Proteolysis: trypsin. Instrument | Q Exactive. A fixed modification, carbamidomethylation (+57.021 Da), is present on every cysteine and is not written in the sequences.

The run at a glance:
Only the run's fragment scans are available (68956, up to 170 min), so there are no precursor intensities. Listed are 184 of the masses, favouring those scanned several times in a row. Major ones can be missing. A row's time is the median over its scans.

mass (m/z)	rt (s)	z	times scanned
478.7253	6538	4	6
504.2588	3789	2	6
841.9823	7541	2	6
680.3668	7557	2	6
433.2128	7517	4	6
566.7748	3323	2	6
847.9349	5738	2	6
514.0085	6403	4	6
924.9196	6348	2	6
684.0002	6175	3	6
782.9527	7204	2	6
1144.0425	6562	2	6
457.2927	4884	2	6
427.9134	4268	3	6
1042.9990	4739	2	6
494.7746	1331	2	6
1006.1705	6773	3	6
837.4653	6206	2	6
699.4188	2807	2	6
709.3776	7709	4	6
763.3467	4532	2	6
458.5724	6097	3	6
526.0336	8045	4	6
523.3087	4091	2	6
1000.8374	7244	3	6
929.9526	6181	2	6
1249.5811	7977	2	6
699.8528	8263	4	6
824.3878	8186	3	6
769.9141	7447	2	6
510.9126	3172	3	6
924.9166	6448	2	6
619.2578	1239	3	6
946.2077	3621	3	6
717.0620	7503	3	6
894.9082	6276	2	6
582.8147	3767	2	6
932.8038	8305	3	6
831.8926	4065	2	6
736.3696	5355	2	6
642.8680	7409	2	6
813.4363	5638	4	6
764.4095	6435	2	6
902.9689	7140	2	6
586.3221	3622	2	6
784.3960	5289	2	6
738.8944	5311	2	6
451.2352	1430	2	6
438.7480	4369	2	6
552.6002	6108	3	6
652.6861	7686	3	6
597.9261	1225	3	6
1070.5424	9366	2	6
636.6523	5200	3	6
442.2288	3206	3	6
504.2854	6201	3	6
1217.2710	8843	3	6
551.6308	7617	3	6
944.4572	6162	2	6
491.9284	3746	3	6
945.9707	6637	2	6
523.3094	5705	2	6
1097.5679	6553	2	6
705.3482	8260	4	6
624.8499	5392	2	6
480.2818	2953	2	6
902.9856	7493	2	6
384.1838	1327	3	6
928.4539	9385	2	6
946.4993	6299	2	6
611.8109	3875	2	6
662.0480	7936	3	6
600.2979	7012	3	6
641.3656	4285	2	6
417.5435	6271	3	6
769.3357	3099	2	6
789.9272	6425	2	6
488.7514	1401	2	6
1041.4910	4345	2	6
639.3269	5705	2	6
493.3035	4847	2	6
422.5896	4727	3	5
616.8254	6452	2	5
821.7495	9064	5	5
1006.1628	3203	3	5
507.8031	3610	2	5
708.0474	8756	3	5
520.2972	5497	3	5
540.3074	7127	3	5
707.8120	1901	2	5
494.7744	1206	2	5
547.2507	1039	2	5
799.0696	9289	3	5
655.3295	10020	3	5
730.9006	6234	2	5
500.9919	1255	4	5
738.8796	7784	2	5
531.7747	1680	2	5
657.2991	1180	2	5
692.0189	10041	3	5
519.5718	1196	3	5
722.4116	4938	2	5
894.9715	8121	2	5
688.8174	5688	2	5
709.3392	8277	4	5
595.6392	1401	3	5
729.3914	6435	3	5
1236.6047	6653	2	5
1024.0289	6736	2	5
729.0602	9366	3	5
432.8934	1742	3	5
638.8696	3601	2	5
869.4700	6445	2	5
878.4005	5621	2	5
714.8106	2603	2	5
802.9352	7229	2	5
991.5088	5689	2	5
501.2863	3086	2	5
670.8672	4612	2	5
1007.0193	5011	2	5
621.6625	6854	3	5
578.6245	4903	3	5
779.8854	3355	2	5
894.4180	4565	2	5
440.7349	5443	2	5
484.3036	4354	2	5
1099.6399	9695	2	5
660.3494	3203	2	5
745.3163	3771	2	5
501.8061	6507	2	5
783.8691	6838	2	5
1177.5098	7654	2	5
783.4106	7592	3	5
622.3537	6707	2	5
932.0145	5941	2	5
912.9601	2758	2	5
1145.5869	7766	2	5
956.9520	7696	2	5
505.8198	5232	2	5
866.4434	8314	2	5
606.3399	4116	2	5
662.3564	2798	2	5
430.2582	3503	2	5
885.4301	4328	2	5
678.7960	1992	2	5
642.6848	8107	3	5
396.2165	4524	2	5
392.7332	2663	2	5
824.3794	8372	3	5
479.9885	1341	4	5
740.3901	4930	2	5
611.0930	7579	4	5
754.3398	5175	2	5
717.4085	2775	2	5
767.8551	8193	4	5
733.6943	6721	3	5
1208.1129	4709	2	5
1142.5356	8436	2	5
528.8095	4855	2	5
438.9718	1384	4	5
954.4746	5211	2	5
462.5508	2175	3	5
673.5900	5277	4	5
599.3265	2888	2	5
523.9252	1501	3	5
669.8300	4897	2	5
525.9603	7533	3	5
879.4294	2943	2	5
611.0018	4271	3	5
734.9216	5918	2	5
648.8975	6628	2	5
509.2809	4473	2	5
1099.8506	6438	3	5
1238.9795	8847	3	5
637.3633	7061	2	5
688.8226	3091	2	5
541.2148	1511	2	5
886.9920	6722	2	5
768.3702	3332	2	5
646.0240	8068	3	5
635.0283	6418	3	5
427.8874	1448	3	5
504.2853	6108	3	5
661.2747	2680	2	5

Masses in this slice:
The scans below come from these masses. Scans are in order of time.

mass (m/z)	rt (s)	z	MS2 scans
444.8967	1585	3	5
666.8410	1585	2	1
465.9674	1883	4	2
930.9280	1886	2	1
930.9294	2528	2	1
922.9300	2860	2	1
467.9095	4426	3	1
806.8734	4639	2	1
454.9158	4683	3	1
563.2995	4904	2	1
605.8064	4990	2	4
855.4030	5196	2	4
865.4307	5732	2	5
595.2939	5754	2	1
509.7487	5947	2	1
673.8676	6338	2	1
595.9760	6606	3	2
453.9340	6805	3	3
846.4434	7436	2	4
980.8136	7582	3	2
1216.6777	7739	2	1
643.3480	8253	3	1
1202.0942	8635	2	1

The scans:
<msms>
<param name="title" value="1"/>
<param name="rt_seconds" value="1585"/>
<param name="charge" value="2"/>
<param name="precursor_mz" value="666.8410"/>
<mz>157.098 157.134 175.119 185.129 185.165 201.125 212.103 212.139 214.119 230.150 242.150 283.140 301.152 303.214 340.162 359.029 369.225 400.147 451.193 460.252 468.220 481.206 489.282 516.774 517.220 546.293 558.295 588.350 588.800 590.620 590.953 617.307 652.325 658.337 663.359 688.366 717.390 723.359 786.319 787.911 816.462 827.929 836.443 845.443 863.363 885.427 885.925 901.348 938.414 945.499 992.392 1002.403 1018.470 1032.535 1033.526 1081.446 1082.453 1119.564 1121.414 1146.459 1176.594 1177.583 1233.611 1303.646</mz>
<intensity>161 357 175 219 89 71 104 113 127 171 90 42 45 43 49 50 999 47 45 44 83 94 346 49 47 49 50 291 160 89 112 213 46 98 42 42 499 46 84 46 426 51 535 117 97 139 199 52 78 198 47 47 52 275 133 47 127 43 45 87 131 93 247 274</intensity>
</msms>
Peaks accounted for:
303.21  y2+
489.28  y4+
588.35  y5+
717.39  y6+
816.46  y7+
945.50  y8+
1032.54  y9+
516.77  y9++
1119.56  y10+
1176.59  y11+
588.80  y11++
1233.61  y12+
617.31  y12++
157.10  b2+
214.12  b3+
301.15  b4+
517.22  b6+
283.14  b4-H2O+
658.34  prec-NH3++
Matches:
1. VGGSSEVEVGERK | probable, 90%

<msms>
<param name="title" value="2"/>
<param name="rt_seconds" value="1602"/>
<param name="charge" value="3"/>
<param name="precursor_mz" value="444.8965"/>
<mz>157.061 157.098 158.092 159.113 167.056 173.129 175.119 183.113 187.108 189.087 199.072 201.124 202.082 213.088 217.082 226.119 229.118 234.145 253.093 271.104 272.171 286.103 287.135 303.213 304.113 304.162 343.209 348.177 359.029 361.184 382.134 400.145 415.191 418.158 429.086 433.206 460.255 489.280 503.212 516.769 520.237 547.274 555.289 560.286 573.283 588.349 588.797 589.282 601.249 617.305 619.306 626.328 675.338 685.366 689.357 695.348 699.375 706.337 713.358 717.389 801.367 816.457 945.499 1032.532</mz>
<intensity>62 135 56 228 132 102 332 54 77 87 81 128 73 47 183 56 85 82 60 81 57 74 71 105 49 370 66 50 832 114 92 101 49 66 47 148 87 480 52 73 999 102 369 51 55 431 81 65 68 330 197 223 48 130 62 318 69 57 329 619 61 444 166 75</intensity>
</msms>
The same neutral mass as scan 1, in a different charge state and at about the same time. Recurring here: that scan's y5+, y6+, y7+, y8+, y9+, y9++, y11++ and y12++.
Peaks accounted for:
303.21  y2+
489.28  y4+
588.35  y5+
717.39  y6+
816.46  y7+
945.50  y8+
1032.53  y9+
516.77  y9++
560.29  y10++
588.80  y11++
617.31  y12++
157.10  b2+
699.38  y6-H2O+
202.08  int GGS
286.10  int SSE-H2O
304.11  int SSE
Matches:
1. VGGSSEVEVGERK | confident, 99%

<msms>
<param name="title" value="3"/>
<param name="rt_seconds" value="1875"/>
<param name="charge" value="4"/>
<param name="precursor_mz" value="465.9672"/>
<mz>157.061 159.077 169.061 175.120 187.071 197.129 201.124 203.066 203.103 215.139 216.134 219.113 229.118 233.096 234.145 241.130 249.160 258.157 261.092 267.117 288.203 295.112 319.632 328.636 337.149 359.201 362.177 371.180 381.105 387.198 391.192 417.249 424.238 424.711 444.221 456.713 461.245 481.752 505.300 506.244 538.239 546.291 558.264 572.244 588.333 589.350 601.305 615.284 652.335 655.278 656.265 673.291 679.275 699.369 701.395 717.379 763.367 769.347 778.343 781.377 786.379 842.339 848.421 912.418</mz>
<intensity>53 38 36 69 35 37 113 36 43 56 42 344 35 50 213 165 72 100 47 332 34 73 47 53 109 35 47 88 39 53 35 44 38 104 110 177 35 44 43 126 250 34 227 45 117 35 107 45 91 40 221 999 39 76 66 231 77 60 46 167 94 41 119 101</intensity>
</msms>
Peaks accounted for:
234.15  y2+
505.30  y4+
652.34  y5+
781.38  y6+
391.19  y6++
912.42  y7+
456.71  y7++
538.24  y8++
258.16  b2+
387.20  b3+
444.22  b4+
558.26  b5+
673.29  b6+
337.15  b6++
786.38  b7+
216.13  y2-H2O+
588.33  y5-CH4SO+
717.38  y6-CH4SO+
763.37  y6-H2O+
848.42  y7-CH4SO+
424.71  y7-CH4SO++
506.24  y8-CH4SO++
241.13  b2-NH3+
655.28  b6-H2O+
656.27  b6-NH3+
328.64  b6-NH3++
769.35  b7-NH3+
359.20  a3+
159.08  int EG-CO
169.06  int EG-H2O
187.07  int EG
201.12  int DL-CO
229.12  int DL
233.10  int ME-CO
261.09  int ME
267.12  int YM-CO
295.11  int YM
Matches:
1. TREGNDLYMEM[+15.9949]KE[+14.0157]SK | possible, 50%
2. TREGNDLYMEM[+15.9949]K[+14.0157]ESK | possible, 40%
The fragments leave the site open.

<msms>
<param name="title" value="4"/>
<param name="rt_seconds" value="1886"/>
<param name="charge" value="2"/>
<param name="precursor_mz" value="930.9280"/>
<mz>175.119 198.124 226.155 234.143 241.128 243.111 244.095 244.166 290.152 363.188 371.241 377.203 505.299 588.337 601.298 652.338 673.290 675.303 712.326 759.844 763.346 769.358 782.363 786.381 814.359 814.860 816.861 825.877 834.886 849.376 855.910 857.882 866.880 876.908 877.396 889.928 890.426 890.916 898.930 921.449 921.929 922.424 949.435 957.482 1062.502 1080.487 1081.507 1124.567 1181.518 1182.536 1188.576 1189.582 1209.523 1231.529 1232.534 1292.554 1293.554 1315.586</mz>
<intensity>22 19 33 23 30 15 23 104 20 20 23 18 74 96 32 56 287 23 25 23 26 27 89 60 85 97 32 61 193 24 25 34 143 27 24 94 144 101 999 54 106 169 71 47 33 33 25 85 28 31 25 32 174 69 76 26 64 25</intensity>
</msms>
Peaks accounted for:
234.14  y2+
377.20  y3+
505.30  y4+
652.34  y5+
1188.58  y9+
673.29  b6+
786.38  b7+
949.44  b8+
1080.49  b9+
1209.52  b10+
814.36  b13++
857.88  b14++
588.34  y5-CH4SO+
1124.57  y9-CH4SO+
241.13  b2-NH3+
769.36  b7-NH3+
1292.55  b11-CH4SO+
849.38  b14-NH3++
921.45  a8+
898.93  prec-CH4SO++
921.93  prec-H2O++
922.42  prec-NH3++
814.86  b13++ isotope
1189.58  y9+ isotope
Matches:
1. TREGNDLYMEM[+15.9949]KE[+14.0157]SK | possible, 45%
2. TREGNDLYMEM[+15.9949]K[+14.0157]ESK | possible, 45%
The fragments leave the site open.

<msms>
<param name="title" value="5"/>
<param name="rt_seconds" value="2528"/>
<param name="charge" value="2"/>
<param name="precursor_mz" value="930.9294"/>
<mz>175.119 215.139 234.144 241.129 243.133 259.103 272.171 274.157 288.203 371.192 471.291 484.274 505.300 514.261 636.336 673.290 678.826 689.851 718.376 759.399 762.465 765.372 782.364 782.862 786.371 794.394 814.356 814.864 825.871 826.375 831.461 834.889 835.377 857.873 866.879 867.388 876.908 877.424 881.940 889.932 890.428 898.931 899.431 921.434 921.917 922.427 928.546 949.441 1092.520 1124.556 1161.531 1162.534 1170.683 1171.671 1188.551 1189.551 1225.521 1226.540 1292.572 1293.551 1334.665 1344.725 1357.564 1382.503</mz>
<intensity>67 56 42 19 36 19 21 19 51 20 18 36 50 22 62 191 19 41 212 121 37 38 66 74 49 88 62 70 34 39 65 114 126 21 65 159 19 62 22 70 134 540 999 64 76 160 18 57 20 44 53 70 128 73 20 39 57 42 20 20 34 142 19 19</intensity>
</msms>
Peaks accounted for:
234.14  y2+
505.30  y4+
636.34  y5+
765.37  y6+
1188.55  y9+
673.29  b6+
786.37  b7+
949.44  b8+
1225.52  b10+
814.36  b13++
857.87  b14++
1124.56  y9-CH4SO+
241.13  b2-NH3+
898.93  prec-CH4SO++
921.92  prec-H2O++
814.86  b13++ isotope
899.43  prec-CH4SO++ isotope
922.43  prec-H2O++ isotope
Matches:
1. TREGNDLYM[+15.9949]EMKE[+14.0157]SK | possible, 50%
2. TREGNDLYM[+15.9949]EMK[+14.0157]ESK | possible, 40%
The fragments leave the site open.

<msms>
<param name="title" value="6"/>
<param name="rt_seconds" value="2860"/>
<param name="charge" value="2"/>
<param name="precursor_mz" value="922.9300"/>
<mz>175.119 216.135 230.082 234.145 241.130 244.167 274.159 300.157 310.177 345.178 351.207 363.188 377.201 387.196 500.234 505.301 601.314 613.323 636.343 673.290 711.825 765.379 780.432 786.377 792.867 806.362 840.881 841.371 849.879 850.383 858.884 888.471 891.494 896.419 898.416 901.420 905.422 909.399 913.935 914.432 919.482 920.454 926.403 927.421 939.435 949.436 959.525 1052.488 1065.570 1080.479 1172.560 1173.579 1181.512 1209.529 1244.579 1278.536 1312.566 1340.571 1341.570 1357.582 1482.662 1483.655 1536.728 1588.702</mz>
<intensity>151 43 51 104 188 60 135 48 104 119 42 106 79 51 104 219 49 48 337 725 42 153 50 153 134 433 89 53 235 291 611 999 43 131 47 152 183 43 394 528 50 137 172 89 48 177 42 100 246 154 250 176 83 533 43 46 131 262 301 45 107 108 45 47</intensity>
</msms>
Peaks accounted for:
234.15  y2+
363.19  y3+
505.30  y4+
636.34  y5+
765.38  y6+
896.42  y7+
1172.56  y9+
387.20  b3+
673.29  b6+
786.38  b7+
949.44  b8+
1080.48  b9+
1209.53  b10+
1340.57  b11+
1482.66  b12+
806.36  b13++
849.88  b14++
216.14  y2-H2O+
345.18  y3-H2O+
241.13  b2-NH3+
840.88  b14-H2O++
841.37  b14-NH3++
1052.49  a9+
1312.57  a11+
913.94  prec-H2O++
914.43  prec-NH3++
274.16  int MK[+14.0157]
850.38  b14++ isotope
1341.57  b11+ isotope
1483.66  b12+ isotope
Matches:
1. TREGNDLYMEMK[+14.0157]ESK | probable, 90%

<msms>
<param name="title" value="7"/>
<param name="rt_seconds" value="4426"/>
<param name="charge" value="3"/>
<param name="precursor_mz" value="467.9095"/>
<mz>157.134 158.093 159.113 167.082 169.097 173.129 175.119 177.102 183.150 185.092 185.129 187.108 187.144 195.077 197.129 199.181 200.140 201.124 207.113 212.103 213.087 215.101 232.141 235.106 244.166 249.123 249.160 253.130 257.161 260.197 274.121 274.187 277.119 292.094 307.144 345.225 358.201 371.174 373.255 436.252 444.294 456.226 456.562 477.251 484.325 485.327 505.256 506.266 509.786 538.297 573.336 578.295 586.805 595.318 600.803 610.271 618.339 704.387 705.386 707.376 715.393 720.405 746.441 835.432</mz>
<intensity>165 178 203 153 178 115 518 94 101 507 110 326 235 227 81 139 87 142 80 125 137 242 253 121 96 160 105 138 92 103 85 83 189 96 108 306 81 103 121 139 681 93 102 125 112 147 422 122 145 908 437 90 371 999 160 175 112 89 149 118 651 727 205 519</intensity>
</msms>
Peaks accounted for:
175.12  y1+
232.14  y2+
345.23  y3+
505.26  y4+
253.13  y4++
618.34  y5+
715.39  y6+
358.20  y6++
436.25  y7++
509.79  y8++
538.30  y9++
595.32  y10++
213.09  b2+
158.09  y1-NH3+
586.81  y10-NH3++
195.08  b2-H2O+
185.09  a2+
212.10  int PN
274.12  int LC
371.17  int PLC
Matches:
1. DPNGFRPLCIGR | confident, 99%

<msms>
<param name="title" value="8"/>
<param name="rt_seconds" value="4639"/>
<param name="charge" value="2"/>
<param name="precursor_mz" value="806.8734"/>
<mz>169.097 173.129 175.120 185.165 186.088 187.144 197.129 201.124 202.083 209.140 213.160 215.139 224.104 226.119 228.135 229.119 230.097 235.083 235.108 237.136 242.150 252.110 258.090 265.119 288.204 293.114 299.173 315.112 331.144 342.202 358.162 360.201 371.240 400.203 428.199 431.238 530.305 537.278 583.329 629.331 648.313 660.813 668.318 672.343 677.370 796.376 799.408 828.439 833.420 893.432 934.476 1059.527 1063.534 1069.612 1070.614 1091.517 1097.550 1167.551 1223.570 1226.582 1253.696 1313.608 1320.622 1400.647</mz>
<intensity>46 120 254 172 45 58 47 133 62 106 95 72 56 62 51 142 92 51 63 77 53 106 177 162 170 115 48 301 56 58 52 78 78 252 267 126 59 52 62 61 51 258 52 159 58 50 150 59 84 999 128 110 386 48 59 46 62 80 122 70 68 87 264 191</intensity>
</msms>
Peaks accounted for:
175.12  y1+
537.28  y4+
668.32  y5+
796.38  y6+
893.43  y7+
1063.53  y9+
1223.57  y10+
1320.62  y11+
660.81  y11++
293.11  b2+
265.12  a2+
315.11  int PCG
331.14  int CGL
428.20  int PCGL
Matches:
1. YEPCGLPQMYAQR | confident, 99%

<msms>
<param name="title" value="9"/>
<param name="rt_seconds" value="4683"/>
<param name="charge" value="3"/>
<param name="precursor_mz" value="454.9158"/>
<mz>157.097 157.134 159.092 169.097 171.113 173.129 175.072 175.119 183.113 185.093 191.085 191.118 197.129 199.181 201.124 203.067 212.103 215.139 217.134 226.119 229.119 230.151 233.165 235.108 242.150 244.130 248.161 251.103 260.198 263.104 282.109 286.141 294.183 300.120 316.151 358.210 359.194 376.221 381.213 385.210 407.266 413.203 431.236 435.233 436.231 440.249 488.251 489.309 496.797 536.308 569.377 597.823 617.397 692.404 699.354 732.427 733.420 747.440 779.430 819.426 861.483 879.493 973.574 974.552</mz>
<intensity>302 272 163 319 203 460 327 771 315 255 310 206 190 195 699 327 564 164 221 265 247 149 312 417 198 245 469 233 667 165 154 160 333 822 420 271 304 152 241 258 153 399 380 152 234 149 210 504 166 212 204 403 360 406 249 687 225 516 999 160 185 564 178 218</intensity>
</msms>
Peaks accounted for:
248.16  y2+
376.22  y3+
489.31  y4+
617.40  y5+
732.43  y6+
879.49  y7+
440.25  y7++
496.80  y8++
597.82  y10++
431.24  y11+++
169.10  b2+
230.15  y2-H2O+
358.21  y3-H2O+
359.19  y3-NH3+
861.48  y7-H2O+
282.11  int PSD-H2O
300.12  int PSD
316.15  int SDL
413.20  int PSDL
Matches:
1. APSDLFDKLQTK | confident, 99%

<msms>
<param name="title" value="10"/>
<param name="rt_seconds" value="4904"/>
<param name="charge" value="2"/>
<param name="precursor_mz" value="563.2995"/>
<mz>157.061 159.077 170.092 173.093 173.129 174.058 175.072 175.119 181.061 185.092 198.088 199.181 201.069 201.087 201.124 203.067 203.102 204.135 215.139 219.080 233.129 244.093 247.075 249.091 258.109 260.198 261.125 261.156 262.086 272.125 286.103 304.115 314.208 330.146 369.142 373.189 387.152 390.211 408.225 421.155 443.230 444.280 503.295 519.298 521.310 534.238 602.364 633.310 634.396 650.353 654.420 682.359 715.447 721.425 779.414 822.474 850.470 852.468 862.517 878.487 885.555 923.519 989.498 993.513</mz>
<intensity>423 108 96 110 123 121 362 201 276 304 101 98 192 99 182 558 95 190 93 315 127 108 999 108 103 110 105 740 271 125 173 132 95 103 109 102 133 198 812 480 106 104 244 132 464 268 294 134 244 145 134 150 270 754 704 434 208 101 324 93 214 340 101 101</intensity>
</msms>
Peaks accounted for:
204.14  y2+
261.16  y3+
408.23  y4+
521.31  y5+
634.40  y6+
721.43  y7+
822.47  y8+
923.52  y9+
203.07  b2+
304.12  b3+
286.10  b3-H2O+
387.15  b4-H2O+
175.07  a2+
314.21  int SLL
Matches:
1. SDTTSLLFGGK | confident, 99%

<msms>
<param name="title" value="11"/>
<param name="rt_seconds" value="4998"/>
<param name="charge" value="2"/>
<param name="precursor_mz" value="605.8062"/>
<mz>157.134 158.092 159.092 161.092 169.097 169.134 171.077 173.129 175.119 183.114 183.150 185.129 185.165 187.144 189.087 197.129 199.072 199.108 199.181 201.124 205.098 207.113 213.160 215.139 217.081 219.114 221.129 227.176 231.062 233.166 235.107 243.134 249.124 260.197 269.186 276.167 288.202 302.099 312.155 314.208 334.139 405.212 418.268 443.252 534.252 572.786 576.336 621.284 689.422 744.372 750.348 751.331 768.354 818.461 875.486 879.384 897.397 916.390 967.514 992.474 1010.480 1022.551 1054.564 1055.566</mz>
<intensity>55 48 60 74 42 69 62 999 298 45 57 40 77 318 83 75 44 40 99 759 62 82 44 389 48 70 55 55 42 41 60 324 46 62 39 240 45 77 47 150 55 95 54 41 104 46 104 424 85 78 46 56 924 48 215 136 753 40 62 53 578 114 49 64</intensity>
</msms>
Peaks accounted for:
175.12  y1+
276.17  y2+
405.21  y3+
534.25  y4+
621.28  y5+
768.35  y6+
897.40  y7+
1010.48  y8+
201.12  b2+
314.21  b3+
443.25  b4+
158.09  y1-NH3+
750.35  y6-H2O+
751.33  y6-NH3+
879.38  y7-H2O+
992.47  y8-H2O+
183.11  b2-H2O+
173.13  a2+
189.09  int SE-CO
199.07  int SE-H2O
199.18  int LI-CO
207.11  int FS-CO
215.14  int IE-CO
217.08  int SE
227.18  int LI
235.11  int FS
243.13  int IE
Matches:
1. SLIEFSEETR | confident, 99%

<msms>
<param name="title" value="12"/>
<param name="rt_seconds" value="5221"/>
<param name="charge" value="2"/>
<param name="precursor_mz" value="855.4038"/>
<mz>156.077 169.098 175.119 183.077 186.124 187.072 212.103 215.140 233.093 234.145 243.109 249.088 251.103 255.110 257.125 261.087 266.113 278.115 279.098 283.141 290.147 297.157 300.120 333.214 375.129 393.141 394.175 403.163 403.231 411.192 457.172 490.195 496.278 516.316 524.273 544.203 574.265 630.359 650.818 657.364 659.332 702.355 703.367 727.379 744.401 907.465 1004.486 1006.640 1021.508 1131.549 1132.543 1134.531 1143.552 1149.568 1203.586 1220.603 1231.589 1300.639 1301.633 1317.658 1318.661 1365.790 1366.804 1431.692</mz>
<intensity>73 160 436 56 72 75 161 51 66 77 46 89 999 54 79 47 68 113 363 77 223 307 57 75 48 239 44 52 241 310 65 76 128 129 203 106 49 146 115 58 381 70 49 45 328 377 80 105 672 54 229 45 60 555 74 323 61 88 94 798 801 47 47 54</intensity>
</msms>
Peaks accounted for:
175.12  y1+
290.15  y2+
403.23  y3+
516.32  y4+
630.36  y5+
744.40  y6+
907.47  y7+
1021.51  y8+
1149.57  y9+
1220.60  y10+
1317.66  y11+
659.33  y11++
1431.69  y12+
279.10  b2+
393.14  b3+
490.20  b4+
727.38  y6-NH3+
1004.49  y8-NH3+
1131.55  y9-H2O+
1132.54  y9-NH3+
1203.59  y10-NH3+
1300.64  y11-NH3+
650.82  y11-NH3++
261.09  b2-H2O+
375.13  b3-H2O+
544.20  b5-NH3+
251.10  a2+
169.10  int PA
212.10  int NP
243.11  int QN
278.12  int YN
283.14  int NPA
297.16  int PAQ
574.27  int PAQNY
1301.63  y11-NH3+ isotope
1318.66  y11+ isotope
Matches:
1. DYNPAQNYNNLLDR | confident, 99%

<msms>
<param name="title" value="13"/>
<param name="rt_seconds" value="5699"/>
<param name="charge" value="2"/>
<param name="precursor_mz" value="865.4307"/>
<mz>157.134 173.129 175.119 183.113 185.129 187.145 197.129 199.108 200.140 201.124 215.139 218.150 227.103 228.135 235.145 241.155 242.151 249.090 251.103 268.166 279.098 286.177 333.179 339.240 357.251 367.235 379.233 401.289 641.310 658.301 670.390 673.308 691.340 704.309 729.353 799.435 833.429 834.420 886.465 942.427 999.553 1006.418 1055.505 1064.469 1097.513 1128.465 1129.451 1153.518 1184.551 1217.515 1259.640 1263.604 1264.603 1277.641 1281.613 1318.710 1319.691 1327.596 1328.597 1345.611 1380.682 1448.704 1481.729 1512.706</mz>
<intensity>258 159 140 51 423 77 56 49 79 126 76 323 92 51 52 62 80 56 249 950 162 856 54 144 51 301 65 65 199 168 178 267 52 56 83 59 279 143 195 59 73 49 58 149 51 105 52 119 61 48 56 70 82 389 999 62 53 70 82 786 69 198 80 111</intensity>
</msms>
Peaks accounted for:
218.15  y2+
333.18  y3+
1345.61  y11+
673.31  y11++
185.13  b2+
286.18  b3+
1512.71  b13+
200.14  y2-H2O+
201.12  y2-NH3+
691.34  y6-CH4SO+
1184.55  y10-CH4SO+
1281.61  y11-CH4SO+
1327.60  y11-H2O+
641.31  y11-CH4SO++
1380.68  y12-CH4SO+
1481.73  y13-CH4SO+
268.17  b3-H2O+
367.24  b4-H2O+
1448.70  b13-CH4SO+
157.13  a2+
833.43  prec-CH4SO++
187.15  int LT-CO
197.13  int VP
215.14  int LT
1328.60  y11-H2O+ isotope
Matches:
1. ALTVPELTQQM[+15.9949]FDAK plus a sodium ion in place of a proton (+21.982 Da), site not determined | unlikely, 35%

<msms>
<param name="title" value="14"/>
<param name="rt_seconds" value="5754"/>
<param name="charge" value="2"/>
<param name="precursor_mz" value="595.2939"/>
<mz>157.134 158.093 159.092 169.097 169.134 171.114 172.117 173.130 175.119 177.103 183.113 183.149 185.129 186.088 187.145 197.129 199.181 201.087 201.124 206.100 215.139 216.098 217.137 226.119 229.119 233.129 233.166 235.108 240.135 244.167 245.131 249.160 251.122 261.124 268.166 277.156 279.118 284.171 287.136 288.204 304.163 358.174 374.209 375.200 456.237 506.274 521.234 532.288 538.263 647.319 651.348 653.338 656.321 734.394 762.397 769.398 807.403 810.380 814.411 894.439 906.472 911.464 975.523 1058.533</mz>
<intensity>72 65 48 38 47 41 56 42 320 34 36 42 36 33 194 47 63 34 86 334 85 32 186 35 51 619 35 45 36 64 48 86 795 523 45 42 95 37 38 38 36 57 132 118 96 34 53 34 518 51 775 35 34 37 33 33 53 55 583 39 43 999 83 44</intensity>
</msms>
Peaks accounted for:
175.12  y1+
304.16  y2+
375.20  y3+
538.26  y4+
651.35  y5+
814.41  y6+
911.46  y7+
456.24  y7++
1058.53  y8+
279.12  b2+
158.09  y1-NH3+
287.14  y2-NH3+
358.17  y3-NH3+
521.23  y4-NH3+
261.12  y4-NH3++
894.44  y7-NH3+
251.12  a2+
201.09  int AE
235.11  int YA
245.13  int FP
249.16  int YI-CO
277.16  int YI
374.21  int PYI
Matches:
1. MFPYIYAER | confident, 99%

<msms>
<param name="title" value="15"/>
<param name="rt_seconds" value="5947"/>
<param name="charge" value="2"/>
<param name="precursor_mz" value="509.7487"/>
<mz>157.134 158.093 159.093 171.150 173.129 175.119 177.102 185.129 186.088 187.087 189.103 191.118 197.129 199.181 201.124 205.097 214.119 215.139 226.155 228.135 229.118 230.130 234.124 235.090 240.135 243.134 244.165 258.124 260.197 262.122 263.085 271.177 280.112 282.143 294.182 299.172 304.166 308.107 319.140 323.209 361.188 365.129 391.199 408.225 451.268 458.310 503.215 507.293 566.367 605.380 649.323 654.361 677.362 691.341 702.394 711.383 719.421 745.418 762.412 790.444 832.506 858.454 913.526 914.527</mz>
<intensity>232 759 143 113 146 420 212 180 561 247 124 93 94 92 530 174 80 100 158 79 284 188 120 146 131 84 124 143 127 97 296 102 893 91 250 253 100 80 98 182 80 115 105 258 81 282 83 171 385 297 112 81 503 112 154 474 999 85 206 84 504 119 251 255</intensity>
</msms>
Peaks accounted for:
294.18  y2+
408.23  y3+
507.29  y4+
654.36  y5+
711.38  y6+
858.45  y7+
308.11  b2+
365.13  b3+
391.20  y3-NH3+
280.11  a2+
Matches:
1. CFGFVNFK | confident, 99%

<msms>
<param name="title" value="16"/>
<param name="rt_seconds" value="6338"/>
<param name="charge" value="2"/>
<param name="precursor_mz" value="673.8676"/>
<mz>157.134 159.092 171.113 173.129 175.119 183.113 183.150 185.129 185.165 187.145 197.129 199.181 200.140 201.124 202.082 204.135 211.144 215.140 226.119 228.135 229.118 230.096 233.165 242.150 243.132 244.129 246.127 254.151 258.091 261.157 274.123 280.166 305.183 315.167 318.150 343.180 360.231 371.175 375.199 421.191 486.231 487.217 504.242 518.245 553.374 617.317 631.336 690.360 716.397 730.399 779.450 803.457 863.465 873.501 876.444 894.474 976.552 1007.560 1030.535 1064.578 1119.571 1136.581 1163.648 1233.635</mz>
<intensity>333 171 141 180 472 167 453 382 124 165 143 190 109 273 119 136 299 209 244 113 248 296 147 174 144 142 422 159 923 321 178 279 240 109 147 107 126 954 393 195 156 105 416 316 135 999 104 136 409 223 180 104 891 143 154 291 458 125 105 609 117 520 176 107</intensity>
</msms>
Peaks accounted for:
261.16  y2+
375.20  y3+
504.24  y4+
716.40  y6+
863.47  y7+
976.55  y8+
1136.58  y9+
1233.64  y10+
211.14  b2+
371.18  b3+
631.34  b5+
730.40  b6+
244.13  y2-NH3+
486.23  y4-H2O+
487.22  y4-NH3+
183.15  a2+
343.18  a3+
230.10  int PC-CO
246.13  int CI-CO
258.09  int PC
274.12  int CI
360.23  int IFV
421.19  int CIF
518.25  int PCIF
617.32  int PCIFV
Matches:
1. LPCIFVIENNK | confident, 99%

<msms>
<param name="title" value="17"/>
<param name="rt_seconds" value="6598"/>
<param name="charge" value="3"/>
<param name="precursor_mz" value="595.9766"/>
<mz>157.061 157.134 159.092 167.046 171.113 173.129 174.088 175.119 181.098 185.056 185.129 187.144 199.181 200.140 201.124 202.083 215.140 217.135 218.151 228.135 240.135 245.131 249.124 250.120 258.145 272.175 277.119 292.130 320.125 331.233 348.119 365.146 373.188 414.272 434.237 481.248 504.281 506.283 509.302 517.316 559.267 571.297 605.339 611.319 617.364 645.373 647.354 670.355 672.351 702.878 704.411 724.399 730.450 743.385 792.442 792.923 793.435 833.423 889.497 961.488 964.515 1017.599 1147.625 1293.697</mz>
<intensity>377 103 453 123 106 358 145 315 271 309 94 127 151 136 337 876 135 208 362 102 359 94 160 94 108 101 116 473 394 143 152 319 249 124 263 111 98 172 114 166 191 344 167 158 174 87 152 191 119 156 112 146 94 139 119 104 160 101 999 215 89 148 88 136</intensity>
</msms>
Peaks accounted for:
218.15  y2+
331.23  y3+
517.32  y4+
645.37  y5+
792.44  y6+
889.50  y7+
1017.60  y8+
509.30  y8++
1293.70  y10+
647.35  y10++
792.92  y12++
202.08  b2+
365.15  b3+
200.14  y2-H2O+
201.12  y2-NH3+
702.88  y11-NH3++
185.06  b2-NH3+
348.12  b3-NH3+
174.09  a2+
373.19  int PFQ
559.27  int PFQW
672.35  int PFQWL
743.39  int PFQWLA
159.09  imm. W
Matches:
1. SNYQFEKPFQWLAK | confident, 99%

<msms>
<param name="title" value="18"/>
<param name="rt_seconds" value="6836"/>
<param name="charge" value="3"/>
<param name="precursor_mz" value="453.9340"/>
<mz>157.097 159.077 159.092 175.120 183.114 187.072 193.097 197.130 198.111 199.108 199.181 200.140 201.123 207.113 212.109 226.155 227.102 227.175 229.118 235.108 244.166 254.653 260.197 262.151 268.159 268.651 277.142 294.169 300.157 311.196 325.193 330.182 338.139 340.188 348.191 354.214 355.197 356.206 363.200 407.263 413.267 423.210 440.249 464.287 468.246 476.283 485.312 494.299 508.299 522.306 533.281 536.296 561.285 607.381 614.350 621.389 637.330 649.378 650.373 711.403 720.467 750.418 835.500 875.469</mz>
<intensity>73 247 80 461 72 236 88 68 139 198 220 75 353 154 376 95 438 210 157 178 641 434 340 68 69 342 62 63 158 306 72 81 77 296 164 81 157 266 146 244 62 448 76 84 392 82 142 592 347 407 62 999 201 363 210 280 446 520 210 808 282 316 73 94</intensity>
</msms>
Peaks accounted for:
244.17  y2+
485.31  y4+
614.35  y5+
711.40  y6+
356.21  y6++
649.38  b6+
325.19  b6++
875.47  b8+
226.16  y2-H2O+
354.21  y3-H2O+
355.20  y3-NH3+
Matches:
1. ELHLGVPELQPK | unlikely, 30%

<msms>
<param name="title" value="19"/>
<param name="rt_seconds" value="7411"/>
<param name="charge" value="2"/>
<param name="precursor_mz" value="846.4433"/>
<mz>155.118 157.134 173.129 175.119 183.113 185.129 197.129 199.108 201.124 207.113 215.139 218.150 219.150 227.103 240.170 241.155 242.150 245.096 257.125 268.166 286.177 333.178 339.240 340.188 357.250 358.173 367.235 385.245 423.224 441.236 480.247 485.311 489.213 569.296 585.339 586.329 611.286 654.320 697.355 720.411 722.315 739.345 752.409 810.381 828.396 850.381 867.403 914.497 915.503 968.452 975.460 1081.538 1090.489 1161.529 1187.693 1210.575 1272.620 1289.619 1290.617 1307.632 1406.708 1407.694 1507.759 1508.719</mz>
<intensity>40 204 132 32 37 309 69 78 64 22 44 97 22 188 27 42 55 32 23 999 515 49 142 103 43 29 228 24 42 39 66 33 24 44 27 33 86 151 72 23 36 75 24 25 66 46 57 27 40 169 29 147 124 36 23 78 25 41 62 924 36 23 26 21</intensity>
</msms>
Peaks accounted for:
218.15  y2+
333.18  y3+
480.25  y4+
611.29  y5+
739.35  y6+
867.40  y7+
968.45  y8+
1081.54  y9+
1210.58  y10+
1307.63  y11+
654.32  y11++
1406.71  y12+
1507.76  y13+
185.13  b2+
286.18  b3+
385.25  b4+
201.12  y2-NH3+
722.32  y6-NH3+
850.38  y7-NH3+
1289.62  y11-H2O+
1290.62  y11-NH3+
268.17  b3-H2O+
367.24  b4-H2O+
157.13  a2+
357.25  a4+
197.13  int VP
199.11  int PE-CO
215.14  int LT
227.10  int PE
257.13  int QQ
340.19  int PEL
358.17  int TQQ
441.24  int PELT
489.21  int TQQM
569.30  int PELTQ
697.36  int PELTQQ
Matches:
1. ALTVPELTQQMFDAK | probable, 85%
2. AITVPELTQQMFDAK | unlikely, 10%
These differ only by I and L, which have the same mass.

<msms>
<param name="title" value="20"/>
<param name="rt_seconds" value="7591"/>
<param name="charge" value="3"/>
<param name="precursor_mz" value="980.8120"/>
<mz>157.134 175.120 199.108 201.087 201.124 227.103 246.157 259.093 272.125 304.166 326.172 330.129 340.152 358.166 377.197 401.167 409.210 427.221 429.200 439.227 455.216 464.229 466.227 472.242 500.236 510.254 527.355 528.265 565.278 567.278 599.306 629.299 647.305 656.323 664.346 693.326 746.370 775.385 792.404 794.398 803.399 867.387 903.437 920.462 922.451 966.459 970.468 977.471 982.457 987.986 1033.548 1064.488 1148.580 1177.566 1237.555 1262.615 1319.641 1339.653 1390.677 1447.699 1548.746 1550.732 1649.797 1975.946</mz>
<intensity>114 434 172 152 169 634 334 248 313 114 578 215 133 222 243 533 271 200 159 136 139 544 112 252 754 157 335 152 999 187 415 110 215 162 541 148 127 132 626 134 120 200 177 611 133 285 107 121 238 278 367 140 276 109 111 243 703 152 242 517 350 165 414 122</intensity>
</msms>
Peaks accounted for:
175.12  y1+
246.16  y2+
377.20  y3+
464.23  y4+
565.28  y5+
664.35  y6+
792.40  y7+
920.46  y8+
1033.55  y9+
1148.58  y10+
1262.62  y11+
1319.64  y12+
1390.68  y13+
1447.70  y14+
1548.75  y15+
1649.80  y16+
987.99  y19++
272.13  b3+
401.17  b4+
500.24  b5+
599.31  b6+
746.37  b7+
803.40  b8+
966.46  b9+
1550.73  b15+
775.39  y7-NH3+
903.44  y8-NH3+
472.24  a5+
199.11  int PE-CO
201.09  int AE
201.12  int VT
227.10  int PE
259.09  int EE
304.17  int VFG
326.17  int PEV
330.13  int AEE
427.22  int PEVT
429.20  int AEEV
528.27  int PEVTT
Matches:
1. AAEEVVFGYPEVTTGAGNDLQQVTSMAR | confident, 99%

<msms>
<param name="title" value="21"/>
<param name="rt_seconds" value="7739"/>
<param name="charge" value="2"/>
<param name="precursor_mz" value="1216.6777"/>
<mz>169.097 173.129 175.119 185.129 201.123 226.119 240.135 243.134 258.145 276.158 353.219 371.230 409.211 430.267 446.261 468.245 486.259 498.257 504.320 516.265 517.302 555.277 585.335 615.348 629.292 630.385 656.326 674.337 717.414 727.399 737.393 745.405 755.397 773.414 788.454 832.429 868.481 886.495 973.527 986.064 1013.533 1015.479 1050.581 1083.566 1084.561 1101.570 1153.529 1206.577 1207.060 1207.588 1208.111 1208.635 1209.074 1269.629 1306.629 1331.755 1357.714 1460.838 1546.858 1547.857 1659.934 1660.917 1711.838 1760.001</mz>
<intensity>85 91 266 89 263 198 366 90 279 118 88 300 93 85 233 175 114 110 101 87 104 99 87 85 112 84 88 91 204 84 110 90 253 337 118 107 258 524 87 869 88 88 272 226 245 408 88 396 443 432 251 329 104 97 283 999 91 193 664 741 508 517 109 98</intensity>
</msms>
Peaks accounted for:
276.16  y2+
446.26  y4+
517.30  y5+
630.39  y6+
717.41  y7+
788.45  y8+
1050.58  y10+
1331.76  y13+
1546.86  y15+
1659.93  y16+
258.15  b2+
371.23  b3+
486.26  b4+
674.34  b6+
773.41  b7+
886.50  b8+
973.53  b9+
1101.57  b10+
240.14  b2-H2O+
353.22  b3-H2O+
468.25  b4-H2O+
555.28  b5-H2O+
656.33  b6-H2O+
755.40  b7-H2O+
868.48  b8-H2O+
1083.57  b10-H2O+
1084.56  b10-NH3+
169.10  int PA
173.13  int TV-CO
185.13  int AI
201.12  int TV
226.12  int QP
615.35  int PAIYVA
1547.86  y15+ isotope
Matches:
1. EKLDSTVISQPAIYVASLAAVEK | confident, 99%

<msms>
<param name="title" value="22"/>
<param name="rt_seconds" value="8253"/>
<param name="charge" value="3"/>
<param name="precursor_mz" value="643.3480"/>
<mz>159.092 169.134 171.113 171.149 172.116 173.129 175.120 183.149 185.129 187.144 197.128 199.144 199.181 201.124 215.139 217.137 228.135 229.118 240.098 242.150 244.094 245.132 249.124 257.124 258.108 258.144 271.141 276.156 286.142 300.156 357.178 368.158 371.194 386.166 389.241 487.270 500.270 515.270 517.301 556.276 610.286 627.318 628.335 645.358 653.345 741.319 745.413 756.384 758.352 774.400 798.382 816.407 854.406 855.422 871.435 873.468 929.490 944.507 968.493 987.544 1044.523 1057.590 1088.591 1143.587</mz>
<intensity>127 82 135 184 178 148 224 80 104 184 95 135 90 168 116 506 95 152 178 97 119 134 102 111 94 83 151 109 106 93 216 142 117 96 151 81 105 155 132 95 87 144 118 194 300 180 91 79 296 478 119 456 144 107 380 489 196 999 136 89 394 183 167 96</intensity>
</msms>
Peaks accounted for:
175.12  y1+
171.11  b2+
242.15  b3+
357.18  b4+
Matches:
1. LGADLEARDEELAAAARR as its M+1 isotope | possible, 40%

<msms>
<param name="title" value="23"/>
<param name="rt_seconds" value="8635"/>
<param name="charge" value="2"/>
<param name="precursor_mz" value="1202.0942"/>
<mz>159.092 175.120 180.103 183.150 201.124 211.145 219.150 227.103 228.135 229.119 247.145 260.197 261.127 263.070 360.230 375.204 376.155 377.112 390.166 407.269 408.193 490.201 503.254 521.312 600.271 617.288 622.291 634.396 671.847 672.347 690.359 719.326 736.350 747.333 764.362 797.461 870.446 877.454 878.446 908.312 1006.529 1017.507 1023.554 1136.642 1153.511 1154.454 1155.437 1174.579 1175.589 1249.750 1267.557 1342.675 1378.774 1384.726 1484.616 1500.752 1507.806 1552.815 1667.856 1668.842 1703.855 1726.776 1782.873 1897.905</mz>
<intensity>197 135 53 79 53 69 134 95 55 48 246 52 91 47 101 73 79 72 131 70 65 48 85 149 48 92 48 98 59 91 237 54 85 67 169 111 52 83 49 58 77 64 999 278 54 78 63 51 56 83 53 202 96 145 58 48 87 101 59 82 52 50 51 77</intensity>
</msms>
Peaks accounted for: nothing assigned
Matches: not identified

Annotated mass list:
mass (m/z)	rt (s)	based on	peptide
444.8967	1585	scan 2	VGGSSEVEVGERK
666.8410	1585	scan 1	VGGSSEVEVGERK
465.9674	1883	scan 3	TREGNDLYMEM[+15.9949]KE[+14.0157]SK (site uncertain)
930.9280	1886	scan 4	TREGNDLYMEM[+15.9949]KE[+14.0157]SK (site uncertain)
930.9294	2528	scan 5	TREGNDLYM[+15.9949]EMKE[+14.0157]SK (site uncertain)
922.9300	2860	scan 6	TREGNDLYMEMK[+14.0157]ESK
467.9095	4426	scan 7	DPNGFRPLCIGR
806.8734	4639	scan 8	YEPCGLPQMYAQR
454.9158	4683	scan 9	APSDLFDKLQTK
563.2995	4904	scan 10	SDTTSLLFGGK
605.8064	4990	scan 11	SLIEFSEETR
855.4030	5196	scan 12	DYNPAQNYNNLLDR
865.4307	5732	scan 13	ALTVPELTQQM[+15.9949]FDAK with a sodium ion in place of a proton (+21.982 Da); the site is not settled (only a guess)
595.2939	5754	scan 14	MFPYIYAER
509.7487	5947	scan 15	CFGFVNFK
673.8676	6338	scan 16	LPCIFVIENNK
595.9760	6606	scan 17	SNYQFEKPFQWLAK
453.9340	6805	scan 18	ELHLGVPELQPK (only a guess)
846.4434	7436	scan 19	ALTVPELTQQMFDAK
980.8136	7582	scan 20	AAEEVVFGYPEVTTGAGNDLQQVTSMAR
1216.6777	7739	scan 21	EKLDSTVISQPAIYVASLAAVEK
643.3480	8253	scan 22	LGADLEARDEELAAAARR as its M+1 isotope (only a guess)
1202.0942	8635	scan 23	not assigned